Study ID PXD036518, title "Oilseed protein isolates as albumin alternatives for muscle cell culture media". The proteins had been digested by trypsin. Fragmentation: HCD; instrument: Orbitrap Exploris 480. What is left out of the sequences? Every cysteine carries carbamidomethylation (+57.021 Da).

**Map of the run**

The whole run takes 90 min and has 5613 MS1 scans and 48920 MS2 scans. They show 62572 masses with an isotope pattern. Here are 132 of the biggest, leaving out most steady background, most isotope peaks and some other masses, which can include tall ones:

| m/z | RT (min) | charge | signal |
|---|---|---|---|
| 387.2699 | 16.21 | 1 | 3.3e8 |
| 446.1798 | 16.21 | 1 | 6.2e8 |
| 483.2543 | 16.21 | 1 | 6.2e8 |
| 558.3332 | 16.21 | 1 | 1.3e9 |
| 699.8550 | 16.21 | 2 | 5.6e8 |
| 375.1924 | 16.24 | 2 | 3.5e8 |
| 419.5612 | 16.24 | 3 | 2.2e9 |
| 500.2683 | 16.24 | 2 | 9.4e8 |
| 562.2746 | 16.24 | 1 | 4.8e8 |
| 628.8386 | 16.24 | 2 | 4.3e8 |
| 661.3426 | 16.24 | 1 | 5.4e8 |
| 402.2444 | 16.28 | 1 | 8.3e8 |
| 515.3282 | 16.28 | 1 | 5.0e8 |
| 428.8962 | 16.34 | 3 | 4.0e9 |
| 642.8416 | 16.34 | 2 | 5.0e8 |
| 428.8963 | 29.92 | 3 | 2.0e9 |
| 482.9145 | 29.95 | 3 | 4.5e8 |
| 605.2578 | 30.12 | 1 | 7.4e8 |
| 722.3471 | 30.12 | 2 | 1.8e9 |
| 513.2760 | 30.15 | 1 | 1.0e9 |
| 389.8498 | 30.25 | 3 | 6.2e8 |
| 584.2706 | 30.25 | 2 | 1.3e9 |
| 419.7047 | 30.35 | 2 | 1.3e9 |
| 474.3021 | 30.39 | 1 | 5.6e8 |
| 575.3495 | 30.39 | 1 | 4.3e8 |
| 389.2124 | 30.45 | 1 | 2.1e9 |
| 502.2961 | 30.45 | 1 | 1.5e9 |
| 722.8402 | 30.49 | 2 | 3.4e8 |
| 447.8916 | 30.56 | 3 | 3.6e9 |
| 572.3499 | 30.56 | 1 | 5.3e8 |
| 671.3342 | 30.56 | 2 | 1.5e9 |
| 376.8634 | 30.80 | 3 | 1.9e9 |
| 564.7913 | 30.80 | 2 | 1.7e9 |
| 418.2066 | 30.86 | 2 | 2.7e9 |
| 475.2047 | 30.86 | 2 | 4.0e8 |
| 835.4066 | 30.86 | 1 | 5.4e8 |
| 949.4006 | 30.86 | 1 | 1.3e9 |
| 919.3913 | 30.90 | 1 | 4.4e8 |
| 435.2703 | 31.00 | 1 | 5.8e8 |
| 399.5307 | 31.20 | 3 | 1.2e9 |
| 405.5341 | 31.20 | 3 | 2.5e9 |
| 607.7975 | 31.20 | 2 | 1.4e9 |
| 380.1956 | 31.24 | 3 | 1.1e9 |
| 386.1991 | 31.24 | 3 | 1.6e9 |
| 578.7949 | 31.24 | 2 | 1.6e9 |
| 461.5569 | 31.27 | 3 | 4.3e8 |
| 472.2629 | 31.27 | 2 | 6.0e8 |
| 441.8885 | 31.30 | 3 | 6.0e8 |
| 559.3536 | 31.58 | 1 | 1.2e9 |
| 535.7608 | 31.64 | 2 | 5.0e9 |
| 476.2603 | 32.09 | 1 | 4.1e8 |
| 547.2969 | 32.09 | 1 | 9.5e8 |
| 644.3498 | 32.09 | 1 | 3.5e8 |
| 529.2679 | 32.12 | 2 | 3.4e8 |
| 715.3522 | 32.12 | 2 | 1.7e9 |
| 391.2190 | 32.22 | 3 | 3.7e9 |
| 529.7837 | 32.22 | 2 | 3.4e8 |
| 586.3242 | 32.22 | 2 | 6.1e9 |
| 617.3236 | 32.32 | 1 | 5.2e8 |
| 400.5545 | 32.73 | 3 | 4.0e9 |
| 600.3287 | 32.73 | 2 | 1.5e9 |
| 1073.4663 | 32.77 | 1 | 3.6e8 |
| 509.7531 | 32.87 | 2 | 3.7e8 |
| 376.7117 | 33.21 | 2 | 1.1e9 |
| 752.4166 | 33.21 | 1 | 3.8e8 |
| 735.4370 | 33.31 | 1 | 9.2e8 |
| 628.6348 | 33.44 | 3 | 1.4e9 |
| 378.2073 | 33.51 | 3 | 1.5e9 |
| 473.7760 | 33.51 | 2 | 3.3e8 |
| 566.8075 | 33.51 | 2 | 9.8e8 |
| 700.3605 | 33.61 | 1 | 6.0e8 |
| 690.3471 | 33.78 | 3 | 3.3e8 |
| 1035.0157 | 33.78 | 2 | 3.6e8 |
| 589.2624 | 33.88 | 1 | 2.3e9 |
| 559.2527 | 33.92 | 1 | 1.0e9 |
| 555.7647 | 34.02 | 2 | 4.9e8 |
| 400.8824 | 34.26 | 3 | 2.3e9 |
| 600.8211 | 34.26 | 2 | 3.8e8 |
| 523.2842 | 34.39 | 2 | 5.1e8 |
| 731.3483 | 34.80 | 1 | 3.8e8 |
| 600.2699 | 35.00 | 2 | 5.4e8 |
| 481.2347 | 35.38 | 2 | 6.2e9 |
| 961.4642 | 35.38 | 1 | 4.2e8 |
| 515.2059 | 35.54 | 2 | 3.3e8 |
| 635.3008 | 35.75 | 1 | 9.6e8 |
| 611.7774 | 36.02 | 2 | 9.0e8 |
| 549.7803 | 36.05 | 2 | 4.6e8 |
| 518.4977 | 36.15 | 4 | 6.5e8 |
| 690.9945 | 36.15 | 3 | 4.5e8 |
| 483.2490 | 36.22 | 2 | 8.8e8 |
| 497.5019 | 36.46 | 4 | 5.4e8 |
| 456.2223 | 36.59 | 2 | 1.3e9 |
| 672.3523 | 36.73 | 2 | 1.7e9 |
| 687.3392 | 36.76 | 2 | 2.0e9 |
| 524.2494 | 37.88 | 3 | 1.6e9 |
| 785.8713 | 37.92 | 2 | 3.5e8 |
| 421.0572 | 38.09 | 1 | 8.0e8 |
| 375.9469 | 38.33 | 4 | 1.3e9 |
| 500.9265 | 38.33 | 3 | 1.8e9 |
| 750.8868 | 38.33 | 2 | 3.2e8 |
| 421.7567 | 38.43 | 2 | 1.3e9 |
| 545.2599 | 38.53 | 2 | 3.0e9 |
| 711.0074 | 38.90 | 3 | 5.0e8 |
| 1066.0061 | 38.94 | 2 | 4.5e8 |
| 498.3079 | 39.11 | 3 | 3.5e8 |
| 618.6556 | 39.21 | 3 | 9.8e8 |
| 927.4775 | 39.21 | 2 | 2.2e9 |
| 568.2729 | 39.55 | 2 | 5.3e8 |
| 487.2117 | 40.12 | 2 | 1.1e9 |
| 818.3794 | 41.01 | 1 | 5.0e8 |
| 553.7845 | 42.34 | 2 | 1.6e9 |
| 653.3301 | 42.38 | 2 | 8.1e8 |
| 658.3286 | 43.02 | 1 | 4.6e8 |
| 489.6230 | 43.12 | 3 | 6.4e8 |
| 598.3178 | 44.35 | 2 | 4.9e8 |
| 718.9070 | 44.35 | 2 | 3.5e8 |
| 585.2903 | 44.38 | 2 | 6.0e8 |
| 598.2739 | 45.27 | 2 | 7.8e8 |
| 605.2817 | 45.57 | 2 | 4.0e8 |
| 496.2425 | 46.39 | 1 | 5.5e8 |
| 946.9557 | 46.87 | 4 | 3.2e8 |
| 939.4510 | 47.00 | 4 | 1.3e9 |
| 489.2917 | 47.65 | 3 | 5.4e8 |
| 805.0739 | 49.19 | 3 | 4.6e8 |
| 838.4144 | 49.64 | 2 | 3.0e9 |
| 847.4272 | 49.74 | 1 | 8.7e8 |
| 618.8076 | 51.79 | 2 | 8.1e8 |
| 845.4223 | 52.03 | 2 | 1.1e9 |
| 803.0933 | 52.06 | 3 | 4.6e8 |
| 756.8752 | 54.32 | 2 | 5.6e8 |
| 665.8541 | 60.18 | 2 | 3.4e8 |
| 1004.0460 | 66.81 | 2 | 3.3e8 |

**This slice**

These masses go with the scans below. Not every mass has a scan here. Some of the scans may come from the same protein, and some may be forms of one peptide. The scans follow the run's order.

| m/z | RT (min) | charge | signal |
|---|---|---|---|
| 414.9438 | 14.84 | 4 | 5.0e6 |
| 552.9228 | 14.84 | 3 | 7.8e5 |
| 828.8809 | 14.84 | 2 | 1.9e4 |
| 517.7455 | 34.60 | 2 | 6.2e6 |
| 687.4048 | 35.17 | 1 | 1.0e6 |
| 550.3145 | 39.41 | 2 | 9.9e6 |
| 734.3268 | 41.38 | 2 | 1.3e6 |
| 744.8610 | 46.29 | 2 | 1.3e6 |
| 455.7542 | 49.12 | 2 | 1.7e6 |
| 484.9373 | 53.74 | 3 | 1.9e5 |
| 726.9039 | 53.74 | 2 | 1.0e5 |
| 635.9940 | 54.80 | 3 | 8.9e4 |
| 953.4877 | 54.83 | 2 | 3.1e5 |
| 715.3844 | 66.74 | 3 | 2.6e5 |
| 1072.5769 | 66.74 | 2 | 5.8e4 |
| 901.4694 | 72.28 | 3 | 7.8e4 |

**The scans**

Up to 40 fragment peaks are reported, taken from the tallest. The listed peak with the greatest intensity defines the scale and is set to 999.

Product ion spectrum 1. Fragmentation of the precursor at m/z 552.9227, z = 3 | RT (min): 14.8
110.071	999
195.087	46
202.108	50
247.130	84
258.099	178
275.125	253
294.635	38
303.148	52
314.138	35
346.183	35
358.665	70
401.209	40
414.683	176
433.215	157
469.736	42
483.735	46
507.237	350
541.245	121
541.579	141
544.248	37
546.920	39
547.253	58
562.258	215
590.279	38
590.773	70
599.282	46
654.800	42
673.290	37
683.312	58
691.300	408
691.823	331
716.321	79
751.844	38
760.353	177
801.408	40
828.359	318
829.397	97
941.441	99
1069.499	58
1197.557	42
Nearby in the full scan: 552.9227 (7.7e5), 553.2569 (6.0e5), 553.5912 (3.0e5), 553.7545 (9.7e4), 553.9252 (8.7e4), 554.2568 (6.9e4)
Possible peptides:
1. HHGQQQLHEESGGGR (prob. 0.99)
From: a variant or close relative of BnaC02g45160D protein (BnaC02g45160D, A0A078JHB9)
Assigned peaks: 110.071 imm. H | 691.300 y7 | 507.237 y14+++ | 691.823 y13++ | 828.359 y8 | 275.125 b2 | 562.258 y6 | 760.353 y14++ | 414.683 y8++ | 433.215 y5 | 941.441 y9 | 829.397 b7 | 247.130 a2 | 716.321 b6 | 358.665 b6++ | 590.773 y11-NH3++ | 1069.499 y10 | 683.312 y13-NH3++ | 547.253 precursor-NH3+++ | 599.282 y11++ | 195.087 int(HG) | 483.735 b8++ | 654.800 y12-NH3++ | 1197.557 y11 | 801.408 a7 | 546.920 precursor-H2O+++ | 590.279 y11-H2O++ | 751.844 y14-NH3++ | 294.635 b5++ | 673.290 y7-H2O | 544.248 y6-H2O | 346.183 y4 | 314.138 b3-H2O

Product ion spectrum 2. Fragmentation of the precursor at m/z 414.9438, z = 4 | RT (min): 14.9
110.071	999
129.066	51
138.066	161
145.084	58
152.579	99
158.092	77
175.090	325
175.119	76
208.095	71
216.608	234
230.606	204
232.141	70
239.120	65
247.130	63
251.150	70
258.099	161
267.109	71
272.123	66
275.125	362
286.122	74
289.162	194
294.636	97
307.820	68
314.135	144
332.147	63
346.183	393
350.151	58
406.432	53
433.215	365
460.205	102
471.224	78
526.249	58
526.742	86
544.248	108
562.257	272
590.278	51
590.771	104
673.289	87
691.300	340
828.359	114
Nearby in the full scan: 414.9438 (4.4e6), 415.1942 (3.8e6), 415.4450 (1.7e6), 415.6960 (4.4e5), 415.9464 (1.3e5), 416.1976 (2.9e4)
Same neutral mass as scan 1, at another charge and at about the same time. Shared peaks include scan 1's b2, b5++, y4, y5, y6, y7 and y8.
Possible peptides:
1. HHGQQQLHEESGGGR (prob. 0.99)
From: a variant or close relative of BnaC02g45160D protein (BnaC02g45160D, A0A078JHB9)
Assigned peaks: 110.071 imm. H | 346.183 y4 | 433.215 y5 | 275.125 b2 | 691.300 y7 | 562.257 y6 | 230.606 b4++ | 289.162 y3 | 138.066 b2++ | 314.135 b3-H2O | 828.359 y8 | 544.248 y6-H2O | 590.771 y11-NH3++ | 460.205 b4 | 294.636 b5++ | 673.289 y7-H2O | 526.742 y10-NH3++ | 471.224 y9++ | 158.092 y1-NH3 | 175.119 y1 | 286.122 b5-NH3++ | 267.109 int(HE) | 232.141 y2 | 251.150 int(LH) | 247.130 a2 | 332.147 b3 | 145.084 y3++ | 350.151 b6-NH3++ | 526.249 y10-H2O++ | 590.278 y11-H2O++

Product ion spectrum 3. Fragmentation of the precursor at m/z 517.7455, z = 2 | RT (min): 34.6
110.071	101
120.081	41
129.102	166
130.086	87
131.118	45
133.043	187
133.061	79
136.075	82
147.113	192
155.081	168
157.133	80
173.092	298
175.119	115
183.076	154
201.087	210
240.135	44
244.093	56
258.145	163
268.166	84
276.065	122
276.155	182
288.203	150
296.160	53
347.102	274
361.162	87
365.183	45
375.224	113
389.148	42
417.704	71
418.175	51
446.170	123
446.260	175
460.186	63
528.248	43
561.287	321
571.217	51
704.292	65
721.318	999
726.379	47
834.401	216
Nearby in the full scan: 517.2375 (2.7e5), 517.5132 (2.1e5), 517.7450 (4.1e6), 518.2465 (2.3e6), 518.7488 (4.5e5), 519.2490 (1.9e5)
Possible peptides:
1. EAICDAVEK (prob. 0.99)
From: hypothetical protein (DARMORV10_A07P34710.1, A0A816Z2C7)
Assigned peaks: 721.318 y6 | 561.287 y5 | 173.092 a2 | 347.102 int(CDA) | 834.401 y7 | 201.087 b2 | 147.113 y1 | 133.043 imm. C(cam) | 276.155 y2 | 446.260 y4 | 129.102 y1-H2O | 258.145 y2-H2O | 183.076 b2-H2O | 446.170 int(CDAV) | 276.065 int(CD) | 375.224 y3 | 361.162 y6++ | 130.086 y1-NH3 | 417.704 y7++ | 704.292 y6-NH3 | 460.186 int(AICD) | 296.160 b3-H2O | 571.217 b5-H2O | 389.148 int(ICD)

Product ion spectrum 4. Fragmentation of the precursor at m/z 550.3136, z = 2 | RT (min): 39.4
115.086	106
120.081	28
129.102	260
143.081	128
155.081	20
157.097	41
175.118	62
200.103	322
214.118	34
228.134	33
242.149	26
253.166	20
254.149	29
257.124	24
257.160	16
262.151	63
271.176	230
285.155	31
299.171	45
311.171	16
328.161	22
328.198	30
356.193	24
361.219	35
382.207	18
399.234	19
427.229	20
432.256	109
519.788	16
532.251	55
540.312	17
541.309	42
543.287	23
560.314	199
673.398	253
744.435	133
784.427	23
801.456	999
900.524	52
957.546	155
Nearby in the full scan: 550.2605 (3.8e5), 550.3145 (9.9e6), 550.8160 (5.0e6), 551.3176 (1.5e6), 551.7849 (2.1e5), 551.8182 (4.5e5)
Possible peptides:
1. AAGVGALQAVSR (prob. 0.99)
From: Uncharacterized protein (HID58_001916, A0ABQ8EL03)
Assigned peaks: 801.456 y8 | 200.103 b3 | 129.102 int(GV-CO) | 673.398 y6 | 271.176 a4 | 560.314 y5 | 957.546 y10 | 744.435 y7 | 143.081 b2 | 432.256 y4 | 115.086 a2 | 262.151 y2 | 175.118 y1 | 900.524 y9 | 299.171 b4 | 541.309 precursor-H2O++ | 157.097 int(GV) | 361.219 y3 | 214.118 int(GVG) | 228.134 int(AGV) | 285.155 int(AGVG) | 328.198 y6-H2O++ | 242.149 int(LQ) | 356.193 b5 | 543.287 y5-NH3 | 784.427 y8-NH3 | 427.229 b6 | 399.234 a6 | 540.312 b7

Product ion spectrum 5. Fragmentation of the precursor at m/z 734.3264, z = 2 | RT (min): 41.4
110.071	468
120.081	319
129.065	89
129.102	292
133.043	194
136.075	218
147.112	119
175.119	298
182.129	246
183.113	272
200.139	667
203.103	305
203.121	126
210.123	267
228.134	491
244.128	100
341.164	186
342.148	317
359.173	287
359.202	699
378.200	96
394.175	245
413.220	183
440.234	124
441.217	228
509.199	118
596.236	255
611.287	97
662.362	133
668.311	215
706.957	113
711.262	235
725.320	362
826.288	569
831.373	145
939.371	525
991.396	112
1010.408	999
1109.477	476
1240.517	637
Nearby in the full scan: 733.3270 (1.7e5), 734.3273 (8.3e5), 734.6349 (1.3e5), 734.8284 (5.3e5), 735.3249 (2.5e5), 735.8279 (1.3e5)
Possible peptides:
1. QVMVAIDDSDCSK (prob. 0.99)
From: hypothetical protein (DARMORV10_A07P34710.1, A0A816Z2C7)
Assigned peaks: 1010.408 y9 | 200.139 a2 | 1240.517 y11 | 826.288 y7 | 939.371 y8 | 228.134 b2 | 1109.477 y10 | 725.320 precursor-H2O++ | 342.148 b3-NH3 | 129.102 y1-H2O | 359.173 b3 | 210.123 b2-H2O | 596.236 y5 | 394.175 y3 | 711.262 y6 | 441.217 b4-NH3 | 133.043 imm. C(cam) | 341.164 b3-H2O | 440.234 b4-H2O | 147.112 y1 | 509.199 y4

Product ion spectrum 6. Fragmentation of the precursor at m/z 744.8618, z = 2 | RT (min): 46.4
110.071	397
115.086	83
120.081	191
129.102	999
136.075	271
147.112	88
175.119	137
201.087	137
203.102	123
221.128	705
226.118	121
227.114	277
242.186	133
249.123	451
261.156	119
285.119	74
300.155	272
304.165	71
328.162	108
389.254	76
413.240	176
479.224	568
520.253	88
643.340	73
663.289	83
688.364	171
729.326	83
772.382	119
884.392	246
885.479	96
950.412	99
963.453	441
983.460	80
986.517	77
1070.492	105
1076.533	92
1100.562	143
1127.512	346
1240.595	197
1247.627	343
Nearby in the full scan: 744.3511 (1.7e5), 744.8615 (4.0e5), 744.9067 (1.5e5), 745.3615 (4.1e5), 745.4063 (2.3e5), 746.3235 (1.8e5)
Possible peptides:
1. TFLGSVSNYCVNK (prob. 0.99)
From: hypothetical protein (DARMORV10_A07P34710.1, A0A816Z2C7)
Assigned peaks: 129.102 y1-H2O | 221.128 a2 | 249.123 b2 | 1127.512 y10 | 136.075 imm. Y | 884.392 y7 | 1240.595 y11 | 120.081 imm. F | 261.156 y2 | 1070.492 y9 | 147.112 y1 | 520.253 y4 | 983.460 y8

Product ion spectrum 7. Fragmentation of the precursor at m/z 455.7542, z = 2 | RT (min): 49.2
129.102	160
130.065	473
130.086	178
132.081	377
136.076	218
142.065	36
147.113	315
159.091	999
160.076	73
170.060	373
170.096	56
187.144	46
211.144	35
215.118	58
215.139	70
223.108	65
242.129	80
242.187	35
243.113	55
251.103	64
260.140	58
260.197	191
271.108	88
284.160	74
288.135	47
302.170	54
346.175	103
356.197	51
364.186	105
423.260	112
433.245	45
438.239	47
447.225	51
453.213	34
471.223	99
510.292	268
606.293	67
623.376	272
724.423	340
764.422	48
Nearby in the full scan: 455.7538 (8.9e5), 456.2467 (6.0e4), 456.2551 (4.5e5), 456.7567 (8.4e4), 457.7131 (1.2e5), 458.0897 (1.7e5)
Possible peptides:
1. WTLSYLK (prob. 0.99)
From: hypothetical protein (DARMORV10_A07P34710.1, A0A816Z2C7)
Assigned peaks: 159.091 imm. W | 724.423 y6 | 147.113 y1 | 623.376 y5 | 510.292 y4 | 136.076 imm. Y | 260.197 y2 | 130.086 y1-NH3 | 129.102 y1-H2O | 423.260 y3 | 364.186 int(LSY) | 346.175 int(LSY-H2O) | 284.160 int(TLS-H2O) | 215.139 int(TL) | 223.108 int(SY-CO) | 251.103 int(SY) | 260.140 a2 | 302.170 int(TLS) | 288.135 b2 | 187.144 int(TL-CO) | 242.187 y2-H2O

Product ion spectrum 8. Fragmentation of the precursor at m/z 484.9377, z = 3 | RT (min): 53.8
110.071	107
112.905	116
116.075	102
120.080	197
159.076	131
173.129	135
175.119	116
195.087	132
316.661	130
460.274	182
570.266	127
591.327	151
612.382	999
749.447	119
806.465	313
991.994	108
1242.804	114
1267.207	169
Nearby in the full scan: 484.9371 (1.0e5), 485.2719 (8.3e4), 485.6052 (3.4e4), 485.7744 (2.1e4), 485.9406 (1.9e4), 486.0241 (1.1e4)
Possible peptides:
1. ASLFDLGHPLLNR (prob. 0.98)
From: Uncharacterized protein (HID58_001916, A0ABQ8EL03)
Assigned peaks: 612.382 y5 | 806.465 y7 | 120.080 imm. F | 460.274 y8++ | 591.327 y10++ | 195.087 int(GH) | 159.076 b2 | 749.447 y6 | 175.119 y1 | 110.071 imm. H

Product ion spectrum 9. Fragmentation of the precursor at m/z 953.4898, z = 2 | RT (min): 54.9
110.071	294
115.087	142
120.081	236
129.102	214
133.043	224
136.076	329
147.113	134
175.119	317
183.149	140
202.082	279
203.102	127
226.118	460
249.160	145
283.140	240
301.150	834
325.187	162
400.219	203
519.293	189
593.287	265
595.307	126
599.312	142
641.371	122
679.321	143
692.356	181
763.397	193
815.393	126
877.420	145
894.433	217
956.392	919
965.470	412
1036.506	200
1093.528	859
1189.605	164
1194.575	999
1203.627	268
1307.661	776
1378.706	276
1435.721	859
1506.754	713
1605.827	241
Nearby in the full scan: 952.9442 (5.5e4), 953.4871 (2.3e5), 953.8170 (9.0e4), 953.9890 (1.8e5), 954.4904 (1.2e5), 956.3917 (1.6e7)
Possible peptides:
1. NSVVAGALTGAAMAVTTSER (prob. 0.99)
From: a variant or close relative of Uncharacterized protein (HID58_001916, A0ABQ8EL03)
Assigned peaks: 1194.575 y12 | 1435.721 y15 | 1093.528 y11 | 301.150 b3 | 1307.661 y13 | 1506.754 y16 | 965.470 y9 | 175.119 y1 | 202.082 b2 | 1378.706 y14 | 593.287 y5 | 1605.827 y17 | 283.140 b3-H2O | 894.433 y8 | 400.219 b4 | 1036.506 y10 | 763.397 y7 | 692.356 y6 | 599.312 b7 | 203.102 int(TT)

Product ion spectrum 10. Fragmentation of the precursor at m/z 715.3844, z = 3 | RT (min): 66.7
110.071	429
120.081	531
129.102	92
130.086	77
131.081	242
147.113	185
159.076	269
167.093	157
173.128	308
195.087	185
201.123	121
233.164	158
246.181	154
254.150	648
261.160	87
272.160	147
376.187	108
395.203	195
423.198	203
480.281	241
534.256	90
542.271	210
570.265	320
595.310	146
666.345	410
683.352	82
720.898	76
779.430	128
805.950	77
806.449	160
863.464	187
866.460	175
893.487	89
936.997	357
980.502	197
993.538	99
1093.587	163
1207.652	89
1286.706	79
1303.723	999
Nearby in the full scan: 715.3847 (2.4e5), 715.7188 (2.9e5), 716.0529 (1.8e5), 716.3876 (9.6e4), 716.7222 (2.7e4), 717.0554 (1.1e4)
Possible peptides:
1. ASLFDLGHPLLNSIADSFVK (prob. 0.99)
From: a variant or close relative of Uncharacterized protein (HID58_001916, A0ABQ8EL03)
Assigned peaks: 1303.723 y12 | 254.150 b3-H2O | 120.081 imm. F | 110.071 imm. H | 666.345 y6 | 936.997 y17++ | 173.128 int(SL-CO) | 159.076 b2 | 131.081 a2 | 480.281 y4 | 423.198 int(DLGH) | 980.502 y9 | 863.464 y16++ | 195.087 int(GH) | 147.113 y1 | 866.460 y8 | 1093.587 y10 | 233.164 int(LF-CO) | 167.093 int(GH-CO) | 246.181 y2 | 272.160 b3 | 595.310 y5 | 779.430 y7 | 201.123 int(SL) | 376.187 int(LFD) | 993.538 y18++ | 129.102 y1-H2O | 534.256 b5 | 261.160 int(LF) | 1286.706 y12-NH3 | 805.950 y15++ | 130.086 y1-NH3 | 720.898 y13++

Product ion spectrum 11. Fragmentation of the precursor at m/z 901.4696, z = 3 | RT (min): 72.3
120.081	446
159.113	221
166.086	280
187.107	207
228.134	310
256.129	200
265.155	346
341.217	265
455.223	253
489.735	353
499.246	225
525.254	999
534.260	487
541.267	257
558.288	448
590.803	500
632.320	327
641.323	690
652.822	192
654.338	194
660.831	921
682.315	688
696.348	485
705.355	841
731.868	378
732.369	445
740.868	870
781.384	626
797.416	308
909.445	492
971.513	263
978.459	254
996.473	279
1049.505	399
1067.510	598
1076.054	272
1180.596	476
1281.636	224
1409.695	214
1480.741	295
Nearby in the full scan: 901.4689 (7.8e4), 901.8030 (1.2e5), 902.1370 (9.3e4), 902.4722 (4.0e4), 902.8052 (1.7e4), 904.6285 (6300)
Possible peptides:
1. TSHEQVVQSALTGAAISTAANLLSSVF (prob. 0.99)
From: Uncharacterized protein (HID58_001916, A0ABQ8EL03)
Assigned peaks: 525.254 b10-H2O++ | 660.831 b13-H2O++ | 740.868 b15++ | 705.355 b14++ | 641.323 b12++ | 682.315 b6 | 781.384 b7 | 1067.510 b10 | 590.803 b11++ | 909.445 b8 | 534.260 b10++ | 696.348 b14-H2O++ | 1180.596 b11 | 120.081 imm. F | 732.369 b15-H2O++ 13C | 1049.505 b10-H2O | 731.868 b15-H2O++ | 489.735 b9-H2O++ | 265.155 y2 | 632.320 b12-H2O++ | 228.134 int(QV) | 797.416 b16++ | 1480.741 b15 | 166.086 y1 | 996.473 b9 | 1076.054 b22++ | 341.217 int(NLL) | 978.459 b9-H2O | 455.223 b8++ | 1281.636 b12 | 159.113 int(SV-CO) | 1409.695 b14 | 187.107 int(SV)

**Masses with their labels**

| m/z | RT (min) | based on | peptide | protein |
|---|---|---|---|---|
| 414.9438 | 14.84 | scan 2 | HHGQQQLHEESGGGR | a variant or close relative of BnaC02g45160D protein (A0A078JHB9) |
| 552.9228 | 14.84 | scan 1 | HHGQQQLHEESGGGR | a variant or close relative of BnaC02g45160D protein (A0A078JHB9) |
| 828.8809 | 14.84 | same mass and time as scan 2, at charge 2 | HHGQQQLHEESGGGR | a variant or close relative of BnaC02g45160D protein (A0A078JHB9) |
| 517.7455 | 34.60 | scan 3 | EAICDAVEK | hypothetical protein (A0A816Z2C7) |
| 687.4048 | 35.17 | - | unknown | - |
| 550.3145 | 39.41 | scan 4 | AAGVGALQAVSR | Uncharacterized protein (A0ABQ8EL03) |
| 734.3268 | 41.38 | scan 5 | QVMVAIDDSDCSK | hypothetical protein (A0A816Z2C7) |
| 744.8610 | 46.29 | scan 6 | TFLGSVSNYCVNK | hypothetical protein (A0A816Z2C7) |
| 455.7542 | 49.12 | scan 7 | WTLSYLK | hypothetical protein (A0A816Z2C7) |
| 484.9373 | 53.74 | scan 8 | ASLFDLGHPLLNR | Uncharacterized protein (A0ABQ8EL03) |
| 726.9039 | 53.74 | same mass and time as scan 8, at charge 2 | ASLFDLGHPLLNR | Uncharacterized protein (A0ABQ8EL03) |
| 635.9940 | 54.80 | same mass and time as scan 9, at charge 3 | NSVVAGALTGAAMAVTTSER | a variant or close relative of Uncharacterized protein (A0ABQ8EL03) |
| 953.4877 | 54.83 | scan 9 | NSVVAGALTGAAMAVTTSER | a variant or close relative of Uncharacterized protein (A0ABQ8EL03) |
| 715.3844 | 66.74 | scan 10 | ASLFDLGHPLLNSIADSFVK | a variant or close relative of Uncharacterized protein (A0ABQ8EL03) |
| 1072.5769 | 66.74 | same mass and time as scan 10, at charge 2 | ASLFDLGHPLLNSIADSFVK | a variant or close relative of Uncharacterized protein (A0ABQ8EL03) |
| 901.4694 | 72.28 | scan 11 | TSHEQVVQSALTGAAISTAANLLSSVF | Uncharacterized protein (A0ABQ8EL03) |

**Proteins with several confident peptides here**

- Scans 3, 5, 6 and 7: 4 peptides of hypothetical protein (DARMORV10_A07P34710.1, A0A816Z2C7). These scans cover residues 10-22, 27-33, 108-116 and 135-147 of its 159 residues.
- Scans 4, 8, 9, 10 and 11: 5 peptides of Uncharacterized protein (HID58_001916, A0ABQ8EL03) or of its close relatives.